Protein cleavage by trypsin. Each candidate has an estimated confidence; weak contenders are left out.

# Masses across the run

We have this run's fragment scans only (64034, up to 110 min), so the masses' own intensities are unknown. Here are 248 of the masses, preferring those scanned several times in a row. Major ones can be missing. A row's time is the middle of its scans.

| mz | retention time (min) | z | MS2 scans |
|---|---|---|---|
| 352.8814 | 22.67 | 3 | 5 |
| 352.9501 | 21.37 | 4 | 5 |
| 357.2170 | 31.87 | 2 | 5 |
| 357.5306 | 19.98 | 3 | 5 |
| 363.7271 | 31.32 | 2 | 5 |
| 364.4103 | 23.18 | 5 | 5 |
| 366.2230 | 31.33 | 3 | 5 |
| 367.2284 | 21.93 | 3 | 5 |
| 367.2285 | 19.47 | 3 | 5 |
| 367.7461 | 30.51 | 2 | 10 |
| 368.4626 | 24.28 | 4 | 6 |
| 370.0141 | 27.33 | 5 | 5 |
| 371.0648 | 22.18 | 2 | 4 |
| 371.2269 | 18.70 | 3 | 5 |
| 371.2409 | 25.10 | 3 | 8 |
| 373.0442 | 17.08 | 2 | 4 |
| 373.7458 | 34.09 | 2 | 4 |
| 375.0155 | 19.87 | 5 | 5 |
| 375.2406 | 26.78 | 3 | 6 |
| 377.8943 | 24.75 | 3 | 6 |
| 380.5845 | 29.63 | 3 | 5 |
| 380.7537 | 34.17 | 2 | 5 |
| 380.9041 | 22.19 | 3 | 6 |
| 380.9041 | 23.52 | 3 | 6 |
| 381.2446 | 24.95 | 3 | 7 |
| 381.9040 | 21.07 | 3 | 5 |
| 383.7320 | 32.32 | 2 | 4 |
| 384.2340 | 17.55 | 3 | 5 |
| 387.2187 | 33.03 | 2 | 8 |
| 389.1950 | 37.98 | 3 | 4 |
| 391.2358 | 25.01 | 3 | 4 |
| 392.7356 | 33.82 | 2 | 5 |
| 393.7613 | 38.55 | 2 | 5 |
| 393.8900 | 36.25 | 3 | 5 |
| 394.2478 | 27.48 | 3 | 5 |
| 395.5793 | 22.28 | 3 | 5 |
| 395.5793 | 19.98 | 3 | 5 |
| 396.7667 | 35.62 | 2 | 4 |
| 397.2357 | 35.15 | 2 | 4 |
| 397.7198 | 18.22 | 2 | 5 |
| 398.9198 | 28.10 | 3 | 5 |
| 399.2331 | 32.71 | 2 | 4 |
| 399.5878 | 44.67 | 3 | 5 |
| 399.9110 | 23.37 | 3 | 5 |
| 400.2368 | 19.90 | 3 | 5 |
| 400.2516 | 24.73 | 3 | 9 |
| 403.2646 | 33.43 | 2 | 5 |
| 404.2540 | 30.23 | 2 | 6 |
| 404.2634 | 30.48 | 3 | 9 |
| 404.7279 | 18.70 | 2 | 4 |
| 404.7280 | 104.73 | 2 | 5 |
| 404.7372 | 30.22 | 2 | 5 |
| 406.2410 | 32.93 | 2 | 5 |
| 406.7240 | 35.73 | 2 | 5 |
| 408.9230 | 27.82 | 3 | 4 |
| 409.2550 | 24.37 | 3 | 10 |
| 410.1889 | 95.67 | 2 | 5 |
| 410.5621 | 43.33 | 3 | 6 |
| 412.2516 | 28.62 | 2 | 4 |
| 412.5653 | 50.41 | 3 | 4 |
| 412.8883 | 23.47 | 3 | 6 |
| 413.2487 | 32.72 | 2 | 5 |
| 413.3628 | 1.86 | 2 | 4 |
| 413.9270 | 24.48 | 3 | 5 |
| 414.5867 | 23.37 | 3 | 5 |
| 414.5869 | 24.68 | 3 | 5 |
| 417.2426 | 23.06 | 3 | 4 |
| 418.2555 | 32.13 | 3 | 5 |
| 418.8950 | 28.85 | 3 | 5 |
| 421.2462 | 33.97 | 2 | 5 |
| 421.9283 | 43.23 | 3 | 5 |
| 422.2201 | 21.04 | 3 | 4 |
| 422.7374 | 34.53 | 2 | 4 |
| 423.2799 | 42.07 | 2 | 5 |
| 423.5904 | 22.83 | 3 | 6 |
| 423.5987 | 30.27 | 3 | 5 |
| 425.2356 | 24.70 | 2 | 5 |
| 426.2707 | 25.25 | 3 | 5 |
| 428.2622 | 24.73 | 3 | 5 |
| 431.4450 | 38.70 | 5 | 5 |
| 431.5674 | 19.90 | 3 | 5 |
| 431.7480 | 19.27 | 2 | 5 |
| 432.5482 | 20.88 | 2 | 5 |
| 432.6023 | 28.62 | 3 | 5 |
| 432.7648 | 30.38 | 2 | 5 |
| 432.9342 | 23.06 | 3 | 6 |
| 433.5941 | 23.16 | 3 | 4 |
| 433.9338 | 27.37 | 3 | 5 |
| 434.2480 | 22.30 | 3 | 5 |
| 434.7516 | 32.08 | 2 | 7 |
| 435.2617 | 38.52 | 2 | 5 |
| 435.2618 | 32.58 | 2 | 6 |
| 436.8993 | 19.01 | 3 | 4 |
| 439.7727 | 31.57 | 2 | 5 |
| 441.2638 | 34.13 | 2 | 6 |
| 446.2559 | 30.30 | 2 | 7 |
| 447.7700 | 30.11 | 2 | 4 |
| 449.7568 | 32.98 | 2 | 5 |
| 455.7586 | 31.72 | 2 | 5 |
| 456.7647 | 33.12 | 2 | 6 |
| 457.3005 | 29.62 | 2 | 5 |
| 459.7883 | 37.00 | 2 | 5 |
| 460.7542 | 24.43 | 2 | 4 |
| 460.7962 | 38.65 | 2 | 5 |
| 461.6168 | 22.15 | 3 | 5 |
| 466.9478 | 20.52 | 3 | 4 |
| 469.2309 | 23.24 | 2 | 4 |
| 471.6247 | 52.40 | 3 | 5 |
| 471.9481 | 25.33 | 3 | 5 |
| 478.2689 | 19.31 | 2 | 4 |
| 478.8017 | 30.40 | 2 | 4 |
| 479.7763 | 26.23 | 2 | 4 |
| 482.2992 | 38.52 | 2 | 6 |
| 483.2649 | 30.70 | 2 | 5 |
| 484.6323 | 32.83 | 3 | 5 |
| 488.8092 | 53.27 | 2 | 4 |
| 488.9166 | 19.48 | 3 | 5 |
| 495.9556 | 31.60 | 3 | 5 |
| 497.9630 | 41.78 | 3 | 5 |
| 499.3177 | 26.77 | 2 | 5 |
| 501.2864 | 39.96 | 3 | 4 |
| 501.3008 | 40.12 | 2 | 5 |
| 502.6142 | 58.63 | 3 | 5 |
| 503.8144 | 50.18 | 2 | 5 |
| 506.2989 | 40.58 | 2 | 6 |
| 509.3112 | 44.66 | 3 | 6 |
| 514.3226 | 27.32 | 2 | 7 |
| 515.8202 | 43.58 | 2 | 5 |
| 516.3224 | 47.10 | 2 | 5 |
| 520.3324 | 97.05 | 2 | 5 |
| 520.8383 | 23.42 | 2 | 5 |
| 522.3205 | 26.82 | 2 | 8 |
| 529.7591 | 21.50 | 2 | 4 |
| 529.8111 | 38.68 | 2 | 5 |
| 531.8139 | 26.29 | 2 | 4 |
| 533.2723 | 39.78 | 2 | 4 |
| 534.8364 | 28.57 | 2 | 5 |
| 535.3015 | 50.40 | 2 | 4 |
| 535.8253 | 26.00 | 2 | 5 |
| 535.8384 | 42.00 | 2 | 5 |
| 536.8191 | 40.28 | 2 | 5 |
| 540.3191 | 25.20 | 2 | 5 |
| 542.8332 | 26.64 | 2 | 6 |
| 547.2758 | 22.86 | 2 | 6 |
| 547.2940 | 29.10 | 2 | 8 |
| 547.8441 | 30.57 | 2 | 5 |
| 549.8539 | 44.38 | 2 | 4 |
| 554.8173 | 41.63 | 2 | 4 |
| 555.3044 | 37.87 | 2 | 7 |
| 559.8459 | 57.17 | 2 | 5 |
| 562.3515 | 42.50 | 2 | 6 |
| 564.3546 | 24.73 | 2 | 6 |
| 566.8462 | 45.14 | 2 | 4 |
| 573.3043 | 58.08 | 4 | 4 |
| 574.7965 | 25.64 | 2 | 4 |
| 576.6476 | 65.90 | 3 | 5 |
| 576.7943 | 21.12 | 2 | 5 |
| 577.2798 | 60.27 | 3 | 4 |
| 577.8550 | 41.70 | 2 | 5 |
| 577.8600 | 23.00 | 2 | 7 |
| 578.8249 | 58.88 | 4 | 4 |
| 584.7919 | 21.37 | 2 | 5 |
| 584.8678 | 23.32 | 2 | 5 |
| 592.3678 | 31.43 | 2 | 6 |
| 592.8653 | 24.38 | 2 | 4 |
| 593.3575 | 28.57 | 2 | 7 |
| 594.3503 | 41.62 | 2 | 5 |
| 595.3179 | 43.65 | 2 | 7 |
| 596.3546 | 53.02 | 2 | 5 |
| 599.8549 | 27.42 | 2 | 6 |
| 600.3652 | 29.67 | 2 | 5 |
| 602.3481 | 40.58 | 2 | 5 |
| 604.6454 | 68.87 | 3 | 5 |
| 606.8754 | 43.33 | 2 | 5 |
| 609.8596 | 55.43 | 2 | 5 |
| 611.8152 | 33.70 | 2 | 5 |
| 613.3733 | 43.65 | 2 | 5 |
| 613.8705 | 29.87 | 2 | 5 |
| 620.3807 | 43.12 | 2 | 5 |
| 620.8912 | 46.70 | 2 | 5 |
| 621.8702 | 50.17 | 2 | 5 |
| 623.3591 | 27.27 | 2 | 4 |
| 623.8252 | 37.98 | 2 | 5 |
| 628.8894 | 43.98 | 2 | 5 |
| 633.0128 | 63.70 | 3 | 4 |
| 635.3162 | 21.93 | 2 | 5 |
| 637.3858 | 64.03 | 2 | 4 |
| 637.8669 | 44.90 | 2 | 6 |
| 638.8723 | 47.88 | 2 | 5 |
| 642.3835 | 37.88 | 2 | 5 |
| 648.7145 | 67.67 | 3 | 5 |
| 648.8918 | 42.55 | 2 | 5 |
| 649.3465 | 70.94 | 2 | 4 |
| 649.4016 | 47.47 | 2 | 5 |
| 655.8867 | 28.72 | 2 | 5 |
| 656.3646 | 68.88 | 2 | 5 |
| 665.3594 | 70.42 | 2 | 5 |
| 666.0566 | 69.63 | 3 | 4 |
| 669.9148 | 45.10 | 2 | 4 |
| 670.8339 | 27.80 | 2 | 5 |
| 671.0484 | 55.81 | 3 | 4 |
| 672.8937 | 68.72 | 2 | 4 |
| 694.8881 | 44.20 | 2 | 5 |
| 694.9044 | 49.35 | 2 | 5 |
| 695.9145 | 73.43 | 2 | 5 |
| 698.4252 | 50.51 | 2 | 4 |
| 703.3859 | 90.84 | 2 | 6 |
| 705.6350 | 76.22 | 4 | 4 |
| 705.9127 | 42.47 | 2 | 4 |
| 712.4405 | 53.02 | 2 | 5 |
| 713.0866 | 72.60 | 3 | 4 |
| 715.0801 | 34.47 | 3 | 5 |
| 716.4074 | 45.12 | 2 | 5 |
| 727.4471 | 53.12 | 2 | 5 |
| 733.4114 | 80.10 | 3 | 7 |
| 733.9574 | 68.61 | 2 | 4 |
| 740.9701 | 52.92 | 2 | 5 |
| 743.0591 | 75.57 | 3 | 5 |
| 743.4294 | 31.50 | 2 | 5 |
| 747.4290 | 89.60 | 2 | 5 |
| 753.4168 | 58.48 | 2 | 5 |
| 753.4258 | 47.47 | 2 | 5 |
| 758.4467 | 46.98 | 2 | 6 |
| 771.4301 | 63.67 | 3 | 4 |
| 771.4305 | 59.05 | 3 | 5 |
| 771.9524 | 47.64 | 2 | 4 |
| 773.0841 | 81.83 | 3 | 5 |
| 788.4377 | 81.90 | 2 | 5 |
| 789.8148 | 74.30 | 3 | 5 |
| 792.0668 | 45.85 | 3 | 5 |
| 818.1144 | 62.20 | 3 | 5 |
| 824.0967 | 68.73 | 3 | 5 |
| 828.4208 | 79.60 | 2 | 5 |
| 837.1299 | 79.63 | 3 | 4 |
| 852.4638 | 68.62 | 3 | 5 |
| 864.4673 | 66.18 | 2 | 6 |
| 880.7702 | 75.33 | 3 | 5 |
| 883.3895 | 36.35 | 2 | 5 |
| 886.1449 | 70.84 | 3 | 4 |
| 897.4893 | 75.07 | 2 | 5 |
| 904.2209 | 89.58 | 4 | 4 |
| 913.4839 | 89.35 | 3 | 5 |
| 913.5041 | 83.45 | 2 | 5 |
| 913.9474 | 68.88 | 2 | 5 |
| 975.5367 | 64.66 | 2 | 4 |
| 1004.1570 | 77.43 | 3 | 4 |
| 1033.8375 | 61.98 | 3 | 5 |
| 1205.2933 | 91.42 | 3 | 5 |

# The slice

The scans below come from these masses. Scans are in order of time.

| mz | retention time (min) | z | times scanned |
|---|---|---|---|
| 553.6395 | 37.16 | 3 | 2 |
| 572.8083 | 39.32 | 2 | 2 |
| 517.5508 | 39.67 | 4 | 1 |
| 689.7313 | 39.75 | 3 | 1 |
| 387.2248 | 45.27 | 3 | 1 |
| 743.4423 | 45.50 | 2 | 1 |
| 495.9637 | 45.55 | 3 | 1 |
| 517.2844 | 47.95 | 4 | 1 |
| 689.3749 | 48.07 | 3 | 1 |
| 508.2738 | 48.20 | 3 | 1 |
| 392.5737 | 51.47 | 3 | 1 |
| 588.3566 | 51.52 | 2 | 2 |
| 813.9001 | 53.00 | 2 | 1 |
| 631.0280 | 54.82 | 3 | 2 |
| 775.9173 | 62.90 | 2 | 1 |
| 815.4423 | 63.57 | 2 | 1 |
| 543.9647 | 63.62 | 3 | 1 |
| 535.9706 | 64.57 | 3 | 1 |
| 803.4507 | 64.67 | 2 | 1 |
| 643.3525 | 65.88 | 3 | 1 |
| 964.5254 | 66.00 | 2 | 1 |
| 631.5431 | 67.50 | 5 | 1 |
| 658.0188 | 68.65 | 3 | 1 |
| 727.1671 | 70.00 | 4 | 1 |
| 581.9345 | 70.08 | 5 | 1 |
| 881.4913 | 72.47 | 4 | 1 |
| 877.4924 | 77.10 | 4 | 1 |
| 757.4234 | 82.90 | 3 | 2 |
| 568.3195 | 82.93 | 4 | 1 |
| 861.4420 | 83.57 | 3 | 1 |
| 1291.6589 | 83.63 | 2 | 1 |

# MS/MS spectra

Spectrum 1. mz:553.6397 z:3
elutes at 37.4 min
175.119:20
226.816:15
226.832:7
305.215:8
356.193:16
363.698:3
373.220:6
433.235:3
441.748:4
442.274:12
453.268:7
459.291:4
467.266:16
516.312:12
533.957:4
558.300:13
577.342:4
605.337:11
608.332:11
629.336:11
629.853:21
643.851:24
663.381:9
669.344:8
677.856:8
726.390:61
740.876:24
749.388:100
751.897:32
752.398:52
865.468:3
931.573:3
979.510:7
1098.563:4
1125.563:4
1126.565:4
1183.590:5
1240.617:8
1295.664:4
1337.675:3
Ion assignments: y1 (175.12) | y3 (373.22) | y6 (558.30) | y7 (629.34) | y8 (726.39) | y8^2+ (363.70) | y9^2+ (441.75) | b2 (459.29) | b3 (516.31) | b4 (663.38) | b6^2+ (467.27) | b10^2+ (608.33) | b11^2+ (643.85) | y3-NH3 (356.19) | y9-NH3 (865.47) | y9-NH3^2+ (433.24) | y10-NH3 (979.51) | y12-NH3 (1183.59) | y13-NH3 (1240.62) | cleaved tag (305.22)
Putative peptide: (tmtpro)-PGGFNRPAGGAPTR
Probability: 99%
Other possibilities: nothing close

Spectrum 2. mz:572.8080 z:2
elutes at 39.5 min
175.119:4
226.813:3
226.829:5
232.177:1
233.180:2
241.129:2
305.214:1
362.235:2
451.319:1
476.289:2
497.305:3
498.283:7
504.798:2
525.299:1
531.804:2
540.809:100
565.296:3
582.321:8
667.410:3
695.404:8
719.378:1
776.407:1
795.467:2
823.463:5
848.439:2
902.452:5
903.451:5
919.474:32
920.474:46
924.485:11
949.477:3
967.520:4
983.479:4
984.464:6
Ion assignments: y1 (175.12) | b1 (362.24) | b2 (525.30) | b3 (582.32) | b4 (695.40) | b5 (823.46) | y6-CH4SO (719.38) | a2 (497.31) | a4 (667.41) | a5 (795.47) | precursor-CH4SO^2+ (540.81) | cleaved tag (305.21)
Putative peptide: (tmtpro)-GYGLQM(ox)R
Probability: 90%
Other possibilities: nothing close

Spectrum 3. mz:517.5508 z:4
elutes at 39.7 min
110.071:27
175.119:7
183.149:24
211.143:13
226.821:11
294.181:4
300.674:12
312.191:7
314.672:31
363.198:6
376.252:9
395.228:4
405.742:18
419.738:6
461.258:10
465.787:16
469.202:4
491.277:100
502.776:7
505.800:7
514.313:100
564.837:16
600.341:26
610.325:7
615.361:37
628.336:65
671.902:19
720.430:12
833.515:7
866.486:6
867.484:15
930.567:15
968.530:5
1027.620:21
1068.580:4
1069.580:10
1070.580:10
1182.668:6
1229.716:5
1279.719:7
Ion assignments: y1 (175.12) | y4 (833.52) | y5 (930.57) | y5^2+ (465.79) | y6 (1027.62) | y6^2+ (514.31) | y7^2+ (564.84) | y8 (1229.72) | y8^2+ (615.36) | y9^2+ (671.90) | y10^2+ (720.43) | b1 (376.25) | b2 (491.28) | b3 (628.34) | b3^2+ (314.67) | b4^2+ (363.20) | b5^2+ (419.74) | y6-NH3^2+ (505.80) | b3-H2O (610.33) | b6-H2O^2+ (461.26) | a3 (600.34) | internal-PL-CO (183.15) | internal-PL (211.14) | internal-PLT-H2O (294.18) | internal-PLT (312.19) | immonium H (110.07)
Putative peptide: (tmtpro)-ADHPLTTPPPK(tmtpro)ER
Probability: 99%
Other possibilities: nothing close

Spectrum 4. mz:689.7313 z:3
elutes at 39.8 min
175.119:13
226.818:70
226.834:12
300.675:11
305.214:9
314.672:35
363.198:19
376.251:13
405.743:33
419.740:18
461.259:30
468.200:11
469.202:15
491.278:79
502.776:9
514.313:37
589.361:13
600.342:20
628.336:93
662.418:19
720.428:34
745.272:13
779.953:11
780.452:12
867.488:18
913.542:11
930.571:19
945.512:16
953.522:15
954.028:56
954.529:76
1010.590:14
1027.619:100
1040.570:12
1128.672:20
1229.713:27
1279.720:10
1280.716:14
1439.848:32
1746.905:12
Same neutral mass as scan 3, at another charge and at about the same time. Recurring here: scan 3's b4^2+, b5^2+, y1, y5, y6, y6^2+, y8 and y10^2+.
Ion assignments: y1 (175.12) | y5 (930.57) | y6 (1027.62) | y6^2+ (514.31) | y7 (1128.67) | y8 (1229.71) | y10 (1439.85) | y10^2+ (720.43) | b1 (376.25) | b2 (491.28) | b3 (628.34) | b3^2+ (314.67) | b4^2+ (363.20) | b5^2+ (419.74) | b7 (1040.57) | y5-NH3 (913.54) | y6-NH3 (1010.59) | y11-H2O^2+ (779.95) | y11-NH3^2+ (780.45) | b6-H2O^2+ (461.26) | a3 (600.34) | cleaved tag (305.21)
Putative peptide: (tmtpro)-ADHPLTTPPPK(tmtpro)ER
Probability: 99%
Other possibilities: nothing close

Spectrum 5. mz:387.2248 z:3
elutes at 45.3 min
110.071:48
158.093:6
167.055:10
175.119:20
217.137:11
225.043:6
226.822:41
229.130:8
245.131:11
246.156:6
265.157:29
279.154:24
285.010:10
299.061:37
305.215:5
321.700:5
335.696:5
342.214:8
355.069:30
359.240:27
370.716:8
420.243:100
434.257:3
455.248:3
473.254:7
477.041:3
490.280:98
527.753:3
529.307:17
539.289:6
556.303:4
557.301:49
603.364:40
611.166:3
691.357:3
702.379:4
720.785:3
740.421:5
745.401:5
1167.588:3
Ion assignments: y1 (175.12) | y4 (490.28) | y5 (603.36) | y6 (740.42) | y6^2+ (370.72) | b1 (420.24) | b2 (557.30) | b2^2+ (279.15) | b3^2+ (335.70) | y1-NH3 (158.09) | y4-NH3 (473.25) | b2-H2O (539.29) | a2 (529.31) | immonium H (110.07) | cleaved tag (305.22)
Putative peptide: (tmtpro)-DHILAMR
Probability: 70%
Other possibilities: (tmtpro)-DHILMAR (15%)
The order of two neighbouring residues is in doubt.

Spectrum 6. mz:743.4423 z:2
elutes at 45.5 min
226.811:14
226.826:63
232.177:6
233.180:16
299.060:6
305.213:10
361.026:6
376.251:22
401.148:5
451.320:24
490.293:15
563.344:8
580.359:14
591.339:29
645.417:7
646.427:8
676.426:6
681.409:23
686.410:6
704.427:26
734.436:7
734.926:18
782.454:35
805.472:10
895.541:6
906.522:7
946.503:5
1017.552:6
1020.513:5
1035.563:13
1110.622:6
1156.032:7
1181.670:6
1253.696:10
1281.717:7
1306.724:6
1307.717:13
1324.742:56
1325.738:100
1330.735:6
Ion assignments: y1 (451.32) | y2 (580.36) | y3 (681.41) | y4 (782.45) | y5 (895.54) | y7 (1110.62) | b1 (376.25) | b2 (490.29) | b3 (591.34) | b4 (704.43) | b5 (805.47) | b6 (906.52) | b7 (1035.56) | b4-H2O (686.41) | b7-H2O (1017.55) | a3 (563.34) | a4 (676.43) | precursor-H2O^2+ (734.44) | precursor-NH3^2+ (734.93) | cleaved tag (305.21)
Putative peptide: (tmtpro)-ANTITTEK(tmtpro)
Probability: 99%
Other possibilities: nothing close

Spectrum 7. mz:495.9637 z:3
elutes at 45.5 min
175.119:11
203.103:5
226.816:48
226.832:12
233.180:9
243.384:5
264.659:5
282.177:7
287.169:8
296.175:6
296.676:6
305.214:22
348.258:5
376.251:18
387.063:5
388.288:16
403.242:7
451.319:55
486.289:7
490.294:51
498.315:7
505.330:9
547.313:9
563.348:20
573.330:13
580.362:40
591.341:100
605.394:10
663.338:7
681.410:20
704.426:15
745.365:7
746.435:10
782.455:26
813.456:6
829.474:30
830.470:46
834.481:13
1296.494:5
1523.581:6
Same neutral mass as scan 6, at another charge and at about the same time. The peaks in common include scan 6's b1, b2, b3, b4, y1, y2, y3 and y4.
Ion assignments: y1 (451.32) | y2 (580.36) | y3 (681.41) | y4 (782.46) | b1 (376.25) | b2 (490.29) | b3 (591.34) | b4 (704.43) | b3-H2O (573.33) | a1 (348.26) | a3 (563.35) | internal-TT (203.10) | cleaved tag (305.21)
Putative peptide: (tmtpro)-ANTITTEK(tmtpro)
Probability: 99%
Other possibilities: nothing close

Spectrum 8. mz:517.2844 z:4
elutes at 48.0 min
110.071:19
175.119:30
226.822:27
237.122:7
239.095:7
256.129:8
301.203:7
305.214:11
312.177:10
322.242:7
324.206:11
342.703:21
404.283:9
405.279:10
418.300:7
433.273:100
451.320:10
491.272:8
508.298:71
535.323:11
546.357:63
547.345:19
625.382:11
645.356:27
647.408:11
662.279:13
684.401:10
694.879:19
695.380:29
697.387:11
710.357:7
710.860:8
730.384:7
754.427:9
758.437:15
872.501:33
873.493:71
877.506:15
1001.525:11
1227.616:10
Ion assignments: y1 (175.12) | y2 (312.18) | y4 (508.30) | y5 (645.36) | y6 (758.44) | y8 (1001.53) | y12^2+ (710.36) | b1 (433.27) | b2 (546.36) | b3 (647.41) | y4-NH3 (491.27) | a1 (405.28) | internal-TPG (256.13) | internal-PGTYQD (662.28) | immonium H (110.07) | cleaved tag (305.21) | y12^2+ isotope (710.86)
Putative peptide: (tmtpro)-QLTPGTYQDIHPVHR
Probability: 99%
Other possibilities: nothing close

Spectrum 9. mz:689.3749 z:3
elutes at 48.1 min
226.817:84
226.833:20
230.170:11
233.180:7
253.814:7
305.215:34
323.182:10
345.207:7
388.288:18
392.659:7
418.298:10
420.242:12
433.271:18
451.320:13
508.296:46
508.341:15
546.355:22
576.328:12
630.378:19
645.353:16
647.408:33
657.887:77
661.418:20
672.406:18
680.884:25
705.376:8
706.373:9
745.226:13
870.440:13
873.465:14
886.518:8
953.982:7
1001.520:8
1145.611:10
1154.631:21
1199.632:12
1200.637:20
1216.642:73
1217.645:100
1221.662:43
The same neutral mass as scan 8, at another charge and at about the same time. Shared peaks include that scan's b1, b2, b3, y4, y5 and y8.
Ion assignments: y4 (508.30) | y5 (645.35) | y5^2+ (323.18) | y7 (873.47) | y8 (1001.52) | b1 (433.27) | b2 (546.36) | b3 (647.41) | b3-NH3 (630.38) | cleaved tag (305.22)
Putative peptide: (tmtpro)-QLTPGTYQDIHPVHR
Probability: 99%
Other possibilities: nothing close

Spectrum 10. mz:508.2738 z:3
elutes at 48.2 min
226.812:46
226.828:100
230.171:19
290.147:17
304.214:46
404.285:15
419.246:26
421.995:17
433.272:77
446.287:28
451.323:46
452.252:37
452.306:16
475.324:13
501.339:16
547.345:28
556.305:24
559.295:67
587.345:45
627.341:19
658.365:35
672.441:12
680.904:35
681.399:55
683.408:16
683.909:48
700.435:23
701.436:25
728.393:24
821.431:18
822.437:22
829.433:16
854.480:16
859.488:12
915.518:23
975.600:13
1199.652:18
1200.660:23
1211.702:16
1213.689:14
Ion assignments: y3 (419.25) | y4 (556.31) | y5 (627.34) | y6 (728.39) | y7 (829.43) | b1 (452.25) | b2-CH4SO (501.34) | b8-H2O (1199.65) | b8-H2O isotope (1200.66)
Putative peptide: (tmtpro)-M(ox)LETTAHIMR
Probability: 90%
Other possibilities: nothing close

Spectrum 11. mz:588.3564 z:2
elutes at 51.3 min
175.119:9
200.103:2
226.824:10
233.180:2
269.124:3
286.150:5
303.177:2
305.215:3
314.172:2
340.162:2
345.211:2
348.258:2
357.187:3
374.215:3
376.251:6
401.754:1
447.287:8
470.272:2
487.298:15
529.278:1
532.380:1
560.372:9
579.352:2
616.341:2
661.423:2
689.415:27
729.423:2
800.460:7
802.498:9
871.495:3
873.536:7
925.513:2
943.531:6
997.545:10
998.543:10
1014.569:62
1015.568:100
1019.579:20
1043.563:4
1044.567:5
Ion assignments: y1 (175.12) | y2 (303.18) | y3 (374.22) | y4 (487.30) | y5 (616.34) | y6 (729.42) | y7 (800.46) | b1 (376.25) | b2 (447.29) | b3 (560.37) | b4 (689.42) | b5 (802.50) | b6 (873.54) | y2-NH3 (286.15) | y3-NH3 (357.19) | y4-NH3 (470.27) | a1 (348.26) | a3 (532.38) | a4 (661.42) | precursor-H2O^2+ (579.35) | internal-AIE (314.17) | cleaved tag (305.22)
Putative peptide: (tmtpro)-AAIELAQR
Probability: 99%
Other possibilities: nothing close

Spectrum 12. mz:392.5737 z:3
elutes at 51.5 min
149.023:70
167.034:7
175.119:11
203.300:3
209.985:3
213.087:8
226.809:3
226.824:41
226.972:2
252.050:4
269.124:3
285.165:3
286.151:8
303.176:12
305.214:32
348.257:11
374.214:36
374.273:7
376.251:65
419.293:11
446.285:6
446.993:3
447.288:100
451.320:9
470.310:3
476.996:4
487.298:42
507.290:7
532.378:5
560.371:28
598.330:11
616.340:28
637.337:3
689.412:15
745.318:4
Same neutral mass as scan 11, in a different charge state and at about the same time. Recurring here: that scan's b2, b3, b4, y1, y2, y3, y4 and y5.
Ion assignments: y1 (175.12) | y2 (303.18) | y3 (374.21) | y4 (487.30) | y5 (616.34) | b1 (376.25) | b2 (447.29) | b3 (560.37) | b4 (689.41) | y2-H2O (285.17) | y2-NH3 (286.15) | y5-H2O (598.33) | a1 (348.26) | a2 (419.29) | a3 (532.38) | cleaved tag (305.21)
Putative peptide: (tmtpro)-AAIELAQR
Probability: 99%
Other possibilities: nothing close

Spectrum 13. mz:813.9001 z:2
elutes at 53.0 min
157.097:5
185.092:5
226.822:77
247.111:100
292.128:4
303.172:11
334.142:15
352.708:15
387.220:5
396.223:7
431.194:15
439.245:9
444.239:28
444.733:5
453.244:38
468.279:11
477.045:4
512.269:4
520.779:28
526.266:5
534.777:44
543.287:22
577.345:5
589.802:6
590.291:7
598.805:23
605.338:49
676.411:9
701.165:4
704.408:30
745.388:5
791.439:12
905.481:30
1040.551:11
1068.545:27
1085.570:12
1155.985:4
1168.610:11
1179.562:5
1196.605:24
Ion assignments: y2 (247.11) | y3 (334.14) | y4 (431.19) | b1 (468.28) | b2 (605.34) | b3 (704.41) | b4 (791.44) | b5 (905.48) | b5^2+ (453.24) | b6 (1068.55) | b6^2+ (534.78) | b7 (1196.61) | b7^2+ (598.81) | b5-H2O^2+ (444.24) | b5-NH3^2+ (444.73) | b6-NH3^2+ (526.27) | b7-H2O^2+ (589.80) | b7-NH3^2+ (590.29) | a2 (577.35) | a3 (676.41) | a6 (1040.55) | a7 (1168.61) | internal-PS-CO (157.10) | internal-PS (185.09) | internal-YQ (292.13)
Putative peptide: (tmtpro)-YHVSNYQPSPM
Probability: 99%
Other possibilities: nothing close

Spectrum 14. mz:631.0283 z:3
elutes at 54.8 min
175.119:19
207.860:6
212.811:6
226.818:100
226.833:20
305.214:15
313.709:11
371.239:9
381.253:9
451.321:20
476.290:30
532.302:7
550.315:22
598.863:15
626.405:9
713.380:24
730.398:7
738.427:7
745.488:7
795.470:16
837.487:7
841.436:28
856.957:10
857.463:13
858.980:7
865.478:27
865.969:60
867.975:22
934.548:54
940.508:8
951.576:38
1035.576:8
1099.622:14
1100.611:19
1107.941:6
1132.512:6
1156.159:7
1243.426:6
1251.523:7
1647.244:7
Ion assignments: y1 (175.12) | y3 (371.24) | y5 (626.41) | y5^2+ (313.71) | y8 (951.58) | y8^2+ (476.29) | b3 (550.32) | b4 (713.38) | b5 (841.44) | b6 (940.51) | b13^2+ (858.98) | y6-NH3 (738.43) | y7-NH3 (837.49) | y8-NH3 (934.55) | b3-H2O (532.30) | cleaved tag (305.21)
Putative peptide: (tmtpro)-GSTYQVPVEVRPVR
Probability: 99%
Other possibilities: nothing close

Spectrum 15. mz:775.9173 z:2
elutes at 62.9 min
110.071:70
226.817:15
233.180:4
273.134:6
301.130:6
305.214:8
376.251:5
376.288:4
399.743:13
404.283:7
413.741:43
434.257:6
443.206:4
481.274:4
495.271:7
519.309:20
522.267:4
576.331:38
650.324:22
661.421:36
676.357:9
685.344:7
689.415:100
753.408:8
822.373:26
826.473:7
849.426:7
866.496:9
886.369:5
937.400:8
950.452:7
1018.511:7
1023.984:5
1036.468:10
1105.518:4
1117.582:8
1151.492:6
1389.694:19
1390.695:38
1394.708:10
Ion assignments: y6 (685.34) | y9 (1018.51) | y10 (1117.58) | b1 (434.26) | b4 (753.41) | b5 (866.50) | y4-NH3 (443.21) | cleaved tag (305.21)
Putative peptide: (tmtpro)-EVGYLPQPMGR
Probability: 90%
Other possibilities: nothing close
Probably mixed in: (tmtpro)-VDGLHYFSDNK(tmtpro)DVDGDQTYM(ox)R (4+), giving b2 (519.31) | b3 (576.33) | b4 (689.42) | b5 (826.47) | y7 (886.37)

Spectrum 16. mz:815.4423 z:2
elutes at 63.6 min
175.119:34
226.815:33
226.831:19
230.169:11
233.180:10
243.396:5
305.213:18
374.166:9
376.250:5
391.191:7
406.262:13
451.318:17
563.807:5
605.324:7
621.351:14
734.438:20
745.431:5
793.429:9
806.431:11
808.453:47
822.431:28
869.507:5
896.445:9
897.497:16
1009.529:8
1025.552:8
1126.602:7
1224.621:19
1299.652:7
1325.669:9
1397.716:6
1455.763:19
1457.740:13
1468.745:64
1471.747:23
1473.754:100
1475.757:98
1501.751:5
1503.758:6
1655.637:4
Ion assignments: y1 (175.12) | y3 (391.19) | y5 (605.32) | y7 (896.45) | y8 (1009.53) | y10 (1224.62) | b1 (406.26) | b3 (621.35) | b4 (734.44) | b5 (897.50) | b6 (1025.55) | b7 (1126.60) | b10 (1455.76) | y3-NH3 (374.17) | a5 (869.51) | precursor-H2O^2+ (806.43) | cleaved tag (305.21)
Putative peptide: (tmtpro)-TSQLYQTLTDR
Probability: 99%
Other possibilities: nothing close

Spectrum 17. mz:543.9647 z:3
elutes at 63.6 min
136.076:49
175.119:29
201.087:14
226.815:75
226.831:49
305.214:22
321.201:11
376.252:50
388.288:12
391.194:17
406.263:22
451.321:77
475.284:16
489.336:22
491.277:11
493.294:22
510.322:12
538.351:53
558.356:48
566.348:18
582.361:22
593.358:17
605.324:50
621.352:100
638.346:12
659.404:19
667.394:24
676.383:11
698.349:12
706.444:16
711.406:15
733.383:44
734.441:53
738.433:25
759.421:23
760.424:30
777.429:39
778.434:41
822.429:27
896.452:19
Same neutral mass as scan 16, in a different charge state and at about the same time. The peaks in common include scan 16's b1, b3, b4, y1, y3, y5 and y7.
Ion assignments: y1 (175.12) | y3 (391.19) | y5 (605.32) | y6 (733.38) | y7 (896.45) | b1 (406.26) | b2 (493.29) | b3 (621.35) | b4 (734.44) | b2-H2O (475.28) | a3 (593.36) | a4 (706.44) | immonium Y (136.08) | cleaved tag (305.21)
Putative peptide: (tmtpro)-TSQLYQTLTDR
Probability: 99%
Other possibilities: nothing close

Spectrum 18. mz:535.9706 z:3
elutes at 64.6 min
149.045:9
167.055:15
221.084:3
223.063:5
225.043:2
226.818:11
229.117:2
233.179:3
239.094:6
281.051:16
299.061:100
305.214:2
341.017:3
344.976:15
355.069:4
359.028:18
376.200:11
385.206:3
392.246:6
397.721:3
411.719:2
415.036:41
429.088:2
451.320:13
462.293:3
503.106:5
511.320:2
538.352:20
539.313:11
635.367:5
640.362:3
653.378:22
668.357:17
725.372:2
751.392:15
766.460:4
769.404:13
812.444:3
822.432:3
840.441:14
Ion assignments: y1 (451.32) | y2 (538.35) | y3 (653.38) | y4 (766.46) | b1 (392.25) | b2 (539.31) | b3 (668.36) | b4 (769.40) | b5 (840.44) | y3-H2O (635.37) | b4-H2O (751.39) | b5-H2O (822.43) | a2 (511.32) | a3 (640.36) | a5 (812.44) | cleaved tag (305.21)
Putative peptide: (tmtpro)-SFETALDSK(tmtpro)
Probability: 99%
Other possibilities: nothing close

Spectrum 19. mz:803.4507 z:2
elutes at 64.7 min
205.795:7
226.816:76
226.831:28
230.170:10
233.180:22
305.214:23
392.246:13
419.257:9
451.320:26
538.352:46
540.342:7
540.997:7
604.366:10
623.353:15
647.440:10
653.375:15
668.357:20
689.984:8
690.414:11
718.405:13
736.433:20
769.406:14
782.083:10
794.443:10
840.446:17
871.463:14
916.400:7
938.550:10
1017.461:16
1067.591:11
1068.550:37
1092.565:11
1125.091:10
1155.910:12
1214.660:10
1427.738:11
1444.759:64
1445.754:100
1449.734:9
The same neutral mass as scan 18, at another charge and at about the same time. Recurring here: that scan's b1, b3, b4, b5, y1, y2 and y3.
Ion assignments: y1 (451.32) | y2 (538.35) | y3 (653.38) | y5^2+ (419.26) | y6 (938.55) | y7 (1067.59) | y8 (1214.66) | b1 (392.25) | b3 (668.36) | b4 (769.41) | b5 (840.45) | b7 (1068.55) | precursor-H2O^2+ (794.44) | cleaved tag (305.21)
Putative peptide: (tmtpro)-SFETALDSK(tmtpro)
Probability: 99%
Other possibilities: nothing close

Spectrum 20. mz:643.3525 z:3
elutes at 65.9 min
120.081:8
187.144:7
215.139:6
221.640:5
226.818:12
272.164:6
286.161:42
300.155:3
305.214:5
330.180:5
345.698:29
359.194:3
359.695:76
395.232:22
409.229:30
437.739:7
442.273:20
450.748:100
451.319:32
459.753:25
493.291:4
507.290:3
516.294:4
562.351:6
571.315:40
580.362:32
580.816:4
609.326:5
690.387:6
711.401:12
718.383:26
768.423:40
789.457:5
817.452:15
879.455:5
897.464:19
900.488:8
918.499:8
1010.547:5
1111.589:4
Ion assignments: y1 (451.32) | y2 (580.36) | y3 (711.40) | y4 (768.42) | y5 (897.46) | y6 (1010.55) | y7 (1111.59) | b1 (442.27) | b1^2+ (221.64) | b2 (571.32) | b2^2+ (286.16) | b3 (718.38) | b3^2+ (359.70) | b4 (817.45) | b4^2+ (409.23) | b5 (918.50) | b5^2+ (459.75) | b6^2+ (516.29) | b7^2+ (580.82) | b8^2+ (609.33) | y2-H2O (562.35) | y5-H2O (879.46) | b5-H2O (900.49) | b5-H2O^2+ (450.75) | b6-H2O^2+ (507.29) | a3 (690.39) | a4 (789.46) | internal-TL-CO (187.14) | internal-TL (215.14) | internal-LEG (300.16) | immonium F (120.08) | cleaved tag (305.21)
Putative peptide: (tmtpro)-HEFVTLEGMEK(tmtpro)
Probability: 99%
Other possibilities: nothing close

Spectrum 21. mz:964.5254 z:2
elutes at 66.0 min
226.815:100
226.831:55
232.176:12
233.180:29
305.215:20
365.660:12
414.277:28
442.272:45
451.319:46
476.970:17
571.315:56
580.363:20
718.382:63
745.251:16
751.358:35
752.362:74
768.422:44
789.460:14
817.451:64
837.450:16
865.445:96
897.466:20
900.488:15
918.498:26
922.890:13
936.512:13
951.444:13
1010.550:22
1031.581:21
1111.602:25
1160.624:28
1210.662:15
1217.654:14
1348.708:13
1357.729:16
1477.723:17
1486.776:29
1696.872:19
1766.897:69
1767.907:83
Same neutral mass as scan 20, at another charge and at about the same time. Shared peaks include scan 20's b4, b5, y1, y2, y4, y5, y6 and y7.
Ion assignments: y1 (451.32) | y2 (580.36) | y4 (768.42) | y5 (897.47) | y6 (1010.55) | y7 (1111.60) | y8 (1210.66) | y9 (1357.73) | y10 (1486.78) | b1 (442.27) | b2 (571.32) | b3 (718.38) | b4 (817.45) | b5 (918.50) | b6 (1031.58) | b7 (1160.62) | b8 (1217.65) | b10 (1477.72) | b5-H2O (900.49) | a1 (414.28) | a4 (789.46) | cleaved tag (305.22)
Putative peptide: (tmtpro)-HEFVTLEGMEK(tmtpro)
Probability: 99%
Other possibilities: nothing close

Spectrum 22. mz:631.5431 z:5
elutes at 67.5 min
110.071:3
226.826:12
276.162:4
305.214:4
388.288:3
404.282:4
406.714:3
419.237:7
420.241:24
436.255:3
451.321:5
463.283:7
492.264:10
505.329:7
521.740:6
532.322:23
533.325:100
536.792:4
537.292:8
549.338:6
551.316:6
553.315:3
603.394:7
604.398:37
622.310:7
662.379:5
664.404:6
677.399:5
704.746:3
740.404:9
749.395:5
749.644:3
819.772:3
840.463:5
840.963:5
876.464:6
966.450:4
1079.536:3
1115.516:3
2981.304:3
Ion assignments: y10^2+ (622.31) | y14^2+ (840.46) | y15^3+ (704.75) | y18^3+ (819.77) | b2 (463.28) | b5^2+ (406.71) | b7^2+ (521.74) | b8^3+ (492.26) | immonium H (110.07) | cleaved tag (305.21) | y14^2+ isotope (840.96)
Putative peptide: (tmtpro)-ASPHDDDK(tmtpro)PILLPGEWEVNTRR
Probability: 90%
Other possibilities: nothing close

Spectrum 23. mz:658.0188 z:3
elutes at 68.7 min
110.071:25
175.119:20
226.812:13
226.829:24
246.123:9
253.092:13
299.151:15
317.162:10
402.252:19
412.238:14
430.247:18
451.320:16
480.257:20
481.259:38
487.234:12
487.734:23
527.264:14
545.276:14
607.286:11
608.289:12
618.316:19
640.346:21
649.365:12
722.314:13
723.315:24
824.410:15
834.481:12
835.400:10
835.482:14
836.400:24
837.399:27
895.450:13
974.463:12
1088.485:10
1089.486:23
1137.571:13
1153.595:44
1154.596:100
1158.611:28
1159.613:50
Ion assignments: y1 (451.32) | b5 (824.41) | b6 (895.45) | immonium H (110.07)
Putative peptide: (tmtpro)-GEAFDAHNFLDK(tmtpro)
Probability: 90%
Other possibilities: nothing close

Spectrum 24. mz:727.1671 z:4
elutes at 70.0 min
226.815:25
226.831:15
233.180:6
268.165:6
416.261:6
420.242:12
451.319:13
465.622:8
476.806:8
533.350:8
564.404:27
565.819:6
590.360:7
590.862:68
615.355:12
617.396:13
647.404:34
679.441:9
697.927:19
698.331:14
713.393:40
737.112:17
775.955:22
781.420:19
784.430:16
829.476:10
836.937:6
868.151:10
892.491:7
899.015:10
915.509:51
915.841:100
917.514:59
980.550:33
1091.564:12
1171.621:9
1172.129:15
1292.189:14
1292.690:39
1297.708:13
Ion assignments: y1 (451.32) | y2 (564.40) | y8^2+ (617.40) | y16^3+ (829.48) | b1 (420.24) | b3 (698.33) | b4^2+ (565.82) | b5^2+ (615.36) | b9^2+ (836.94) | b15^2+ (1171.62) | b15^3+ (781.42) | b15^2+ isotope (1172.13)
Putative peptide: (tmtpro)-DYDK(tmtpro)VQEADRVSLVDLK(tmtpro)
Probability: 99%
Other possibilities: nothing close

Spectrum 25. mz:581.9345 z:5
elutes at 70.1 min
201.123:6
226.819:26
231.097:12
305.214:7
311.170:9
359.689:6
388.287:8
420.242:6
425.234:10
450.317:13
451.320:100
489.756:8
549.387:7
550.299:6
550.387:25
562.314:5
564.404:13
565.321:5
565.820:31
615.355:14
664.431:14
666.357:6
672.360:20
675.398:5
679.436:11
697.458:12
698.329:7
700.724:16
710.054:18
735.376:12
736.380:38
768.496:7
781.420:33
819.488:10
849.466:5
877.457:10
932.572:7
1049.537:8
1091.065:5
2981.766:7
Same neutral mass as scan 24, at another charge and at about the same time. Recurring here: that scan's b1, b3, b4^2+, b5^2+, b15^3+, y1 and y2.
Ion assignments: y1 (451.32) | y2 (564.40) | y3 (679.44) | b1 (420.24) | b3 (698.33) | b4^2+ (565.82) | b5^2+ (615.36) | b12^3+ (672.36) | b13^3+ (710.05) | b15^3+ (781.42) | internal-SL (201.12) | cleaved tag (305.21)
Putative peptide: (tmtpro)-DYDK(tmtpro)VQEADRVSLVDLK(tmtpro)
Probability: 99%
Other possibilities: nothing close
Probably mixed in: (tmtpro)-DTSQIEAFVK(tmtpro) (3+), giving y2 (550.39) | y3 (697.46) | b4 (736.38) | y4 (768.50) | b5 (849.47) | b7 (1049.54)

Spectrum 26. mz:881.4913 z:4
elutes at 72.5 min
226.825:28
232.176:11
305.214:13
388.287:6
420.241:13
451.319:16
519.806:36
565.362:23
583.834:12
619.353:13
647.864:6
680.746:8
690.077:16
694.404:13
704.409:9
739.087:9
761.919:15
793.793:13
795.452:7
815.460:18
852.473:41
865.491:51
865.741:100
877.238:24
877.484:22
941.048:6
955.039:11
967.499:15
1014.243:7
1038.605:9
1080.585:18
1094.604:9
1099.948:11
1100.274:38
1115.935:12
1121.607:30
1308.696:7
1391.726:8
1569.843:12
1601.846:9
Ion assignments: y1 (451.32) | y2 (565.36) | y3 (694.40) | y4 (795.45) | y5 (852.47) | y6 (967.50) | y7 (1080.59) | y9 (1308.70) | b1 (420.24) | b4 (1038.61) | b4^2+ (519.81) | b5^2+ (583.83) | b6^2+ (619.35) | b7^2+ (647.86) | b8^2+ (704.41) | b9^2+ (761.92) | b11^3+ (690.08) | b12^3+ (739.09) | y10-CH4SO (1391.73) | precursor-CH4SO^4+ (865.49) | precursor-NH3^4+ (877.24) | cleaved tag (305.21) | precursor-CH4SO^4+ isotope (865.74) | precursor-NH3^4+ isotope (877.48)
Putative peptide: (tmtpro)-DAK(tmtpro)DQAGIDK(tmtpro)IM(ox)IDLDGTENK(tmtpro)
Probability: 99%
Other possibilities: nothing close

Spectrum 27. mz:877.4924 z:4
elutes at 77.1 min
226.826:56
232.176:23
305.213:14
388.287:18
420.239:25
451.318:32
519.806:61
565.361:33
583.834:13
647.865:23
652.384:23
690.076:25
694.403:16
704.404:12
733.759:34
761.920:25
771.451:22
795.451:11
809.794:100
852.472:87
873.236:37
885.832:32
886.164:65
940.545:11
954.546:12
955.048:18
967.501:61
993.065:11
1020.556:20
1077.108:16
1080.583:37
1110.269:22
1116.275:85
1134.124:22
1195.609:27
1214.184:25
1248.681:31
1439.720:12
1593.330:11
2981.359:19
Against scan 26, the neutral mass is about 16.00 Da lighter. Shared peaks include that scan's b11^3+, y1, y2, y3, y4, y5, y6 and y7. Shifted by that mass, divided by the ion's charge: scan 26's b12^3+ to 733.76.
Ion assignments: y1 (451.32) | y2 (565.36) | y3 (694.40) | y4 (795.45) | y5 (852.47) | y6 (967.50) | y7 (1080.58) | y8 (1195.61) | y10 (1439.72) | y12^2+ (993.07) | b1 (420.24) | b4^2+ (519.81) | b5^2+ (583.83) | b7^2+ (647.87) | b8^2+ (704.40) | b9^2+ (761.92) | b10^3+ (652.38) | b11^3+ (690.08) | b12^3+ (733.76) | b13^3+ (771.45) | b14^2+ (1214.18) | b14^3+ (809.79) | b16^3+ (885.83) | precursor-NH3^4+ (873.24) | cleaved tag (305.21) | b16^3+ isotope (886.16)
Putative peptide: (tmtpro)-DAK(tmtpro)DQAGIDK(tmtpro)IMIDLDGTENK(tmtpro)
Probability: 99%
Other possibilities: nothing close

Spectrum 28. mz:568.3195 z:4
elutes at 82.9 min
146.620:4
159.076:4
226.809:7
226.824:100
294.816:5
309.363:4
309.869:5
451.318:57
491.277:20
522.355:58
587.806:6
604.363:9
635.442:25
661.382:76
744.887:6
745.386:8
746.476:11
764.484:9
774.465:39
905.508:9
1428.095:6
Ion assignments: y1 (451.32) | y2 (522.36) | y3 (635.44) | y4 (764.48) | b2 (491.28) | b3 (604.36) | b4 (661.38) | b5 (774.47) | b6 (905.51) | y4-H2O (746.48) | internal-GT (159.08)
Putative peptide: (tmtpro)-GELGIMGTELNSELAK(tmtpro)
Probability: 99%
Other possibilities: nothing close

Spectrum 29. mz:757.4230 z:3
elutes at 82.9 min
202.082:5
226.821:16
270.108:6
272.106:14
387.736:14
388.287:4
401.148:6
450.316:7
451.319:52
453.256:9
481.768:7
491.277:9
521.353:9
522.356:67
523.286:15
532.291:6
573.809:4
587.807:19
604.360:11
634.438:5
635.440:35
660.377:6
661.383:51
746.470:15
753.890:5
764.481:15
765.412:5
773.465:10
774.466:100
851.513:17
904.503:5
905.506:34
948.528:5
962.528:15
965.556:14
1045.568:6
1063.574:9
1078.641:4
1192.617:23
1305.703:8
Same neutral mass as scan 28, in a different charge state and at about the same time. Recurring here: scan 28's b3, b4, b5, b6, y1, y2, y3 and y4.
Ion assignments: y1 (451.32) | y2 (522.36) | y3 (635.44) | y4 (764.48) | y5 (851.51) | y6 (965.56) | y7 (1078.64) | b2 (491.28) | b3 (604.36) | b4 (661.38) | b5 (774.47) | b6 (905.51) | b7 (962.53) | b8 (1063.57) | b9 (1192.62) | b10 (1305.70) | y4-H2O (746.47) | y6-NH3 (948.53) | b8-H2O (1045.57) | internal-NS (202.08)
Putative peptide: (tmtpro)-GELGIMGTELNSELAK(tmtpro)
Probability: 99%
Other possibilities: nothing close

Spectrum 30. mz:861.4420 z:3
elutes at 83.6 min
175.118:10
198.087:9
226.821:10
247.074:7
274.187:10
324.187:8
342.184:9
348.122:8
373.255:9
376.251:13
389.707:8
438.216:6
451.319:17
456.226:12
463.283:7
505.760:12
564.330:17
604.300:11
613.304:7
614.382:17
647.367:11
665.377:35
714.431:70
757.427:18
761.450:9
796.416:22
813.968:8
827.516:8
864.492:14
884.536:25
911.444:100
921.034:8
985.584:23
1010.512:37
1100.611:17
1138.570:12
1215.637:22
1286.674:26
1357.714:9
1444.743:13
Ion assignments: y1 (175.12) | y2 (274.19) | y3 (373.26) | y6 (714.43) | y7 (827.52) | y8 (884.54) | y9 (985.58) | y10 (1100.61) | y11 (1215.64) | y12 (1286.67) | y13 (1357.71) | y14 (1444.74) | b1 (376.25) | b2 (463.28) | b3 (564.33) | b4 (665.38) | b5 (796.42) | b6 (911.44) | b7 (1010.51) | b8 (1138.57) | b4-H2O (647.37) | internal-MD (247.07) | internal-LPM (342.18) | internal-TMD (348.12)
Putative peptide: (tmtpro)-ASTTMDVQSAADDTGLPMLVVR
Probability: 99%
Other possibilities: nothing close

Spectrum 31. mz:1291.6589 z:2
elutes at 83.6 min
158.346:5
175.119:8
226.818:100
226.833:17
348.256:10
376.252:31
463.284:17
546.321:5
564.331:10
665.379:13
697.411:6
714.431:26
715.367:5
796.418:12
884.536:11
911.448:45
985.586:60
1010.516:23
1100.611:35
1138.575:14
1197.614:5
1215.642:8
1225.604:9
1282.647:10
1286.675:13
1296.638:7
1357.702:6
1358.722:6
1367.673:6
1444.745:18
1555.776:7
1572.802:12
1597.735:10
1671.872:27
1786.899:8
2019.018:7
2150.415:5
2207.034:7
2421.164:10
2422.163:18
The same neutral mass as scan 30, at another charge and at about the same time. Shared peaks include that scan's y6, y8, y9, y10, y11, y12, y13 and y14.
Ion assignments: y1 (175.12) | y6 (714.43) | y8 (884.54) | y9 (985.59) | y10 (1100.61) | y11 (1215.64) | y12 (1286.68) | y13 (1357.70) | y14 (1444.75) | y15 (1572.80) | y16 (1671.87) | y17 (1786.90) | b1 (376.25) | b2 (463.28) | b3 (564.33) | b4 (665.38) | b5 (796.42) | b6 (911.45) | b7 (1010.52) | b8 (1138.58) | b9 (1225.60) | b10 (1296.64) | b11 (1367.67) | b13 (1597.74) | y6-NH3 (697.41) | y15-NH3 (1555.78) | b3-H2O (546.32) | a1 (348.26) | a9 (1197.61) | precursor-H2O^2+ (1282.65)
Putative peptide: (tmtpro)-ASTTMDVQSAADDTGLPMLVVR
Probability: 99%
Other possibilities: nothing close

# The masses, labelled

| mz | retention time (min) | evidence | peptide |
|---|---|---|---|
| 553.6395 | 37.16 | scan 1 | (tmtpro)-PGGFNRPAGGAPTR |
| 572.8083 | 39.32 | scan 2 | (tmtpro)-GYGLQM(ox)R |
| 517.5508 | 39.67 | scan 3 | (tmtpro)-ADHPLTTPPPK(tmtpro)ER |
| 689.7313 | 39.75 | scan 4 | (tmtpro)-ADHPLTTPPPK(tmtpro)ER |
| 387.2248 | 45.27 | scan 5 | (tmtpro)-DHILAMR (uncertain) |
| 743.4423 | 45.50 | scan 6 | (tmtpro)-ANTITTEK(tmtpro) |
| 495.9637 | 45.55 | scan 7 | (tmtpro)-ANTITTEK(tmtpro) |
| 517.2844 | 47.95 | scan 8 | (tmtpro)-QLTPGTYQDIHPVHR |
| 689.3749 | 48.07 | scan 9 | (tmtpro)-QLTPGTYQDIHPVHR |
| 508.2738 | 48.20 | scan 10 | (tmtpro)-M(ox)LETTAHIMR |
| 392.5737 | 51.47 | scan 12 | (tmtpro)-AAIELAQR |
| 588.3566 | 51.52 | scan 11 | (tmtpro)-AAIELAQR |
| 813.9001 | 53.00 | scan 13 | (tmtpro)-YHVSNYQPSPM |
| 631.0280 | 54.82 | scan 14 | (tmtpro)-GSTYQVPVEVRPVR |
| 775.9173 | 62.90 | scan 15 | (tmtpro)-EVGYLPQPMGR |
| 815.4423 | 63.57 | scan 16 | (tmtpro)-TSQLYQTLTDR |
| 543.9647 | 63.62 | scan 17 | (tmtpro)-TSQLYQTLTDR |
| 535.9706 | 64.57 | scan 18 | (tmtpro)-SFETALDSK(tmtpro) |
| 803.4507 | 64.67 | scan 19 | (tmtpro)-SFETALDSK(tmtpro) |
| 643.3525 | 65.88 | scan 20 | (tmtpro)-HEFVTLEGMEK(tmtpro) |
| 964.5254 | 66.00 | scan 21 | (tmtpro)-HEFVTLEGMEK(tmtpro) |
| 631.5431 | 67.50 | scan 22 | (tmtpro)-ASPHDDDK(tmtpro)PILLPGEWEVNTRR |
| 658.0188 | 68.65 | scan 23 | (tmtpro)-GEAFDAHNFLDK(tmtpro) |
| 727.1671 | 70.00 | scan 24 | (tmtpro)-DYDK(tmtpro)VQEADRVSLVDLK(tmtpro) |
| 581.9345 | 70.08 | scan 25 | (tmtpro)-DYDK(tmtpro)VQEADRVSLVDLK(tmtpro) |
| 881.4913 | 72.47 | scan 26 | (tmtpro)-DAK(tmtpro)DQAGIDK(tmtpro)IM(ox)IDLDGTENK(tmtpro) |
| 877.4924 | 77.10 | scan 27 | (tmtpro)-DAK(tmtpro)DQAGIDK(tmtpro)IMIDLDGTENK(tmtpro) |
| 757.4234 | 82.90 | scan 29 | (tmtpro)-GELGIMGTELNSELAK(tmtpro) |
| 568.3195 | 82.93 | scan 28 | (tmtpro)-GELGIMGTELNSELAK(tmtpro) |
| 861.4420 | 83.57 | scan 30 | (tmtpro)-ASTTMDVQSAADDTGLPMLVVR |
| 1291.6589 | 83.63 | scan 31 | (tmtpro)-ASTTMDVQSAADDTGLPMLVVR |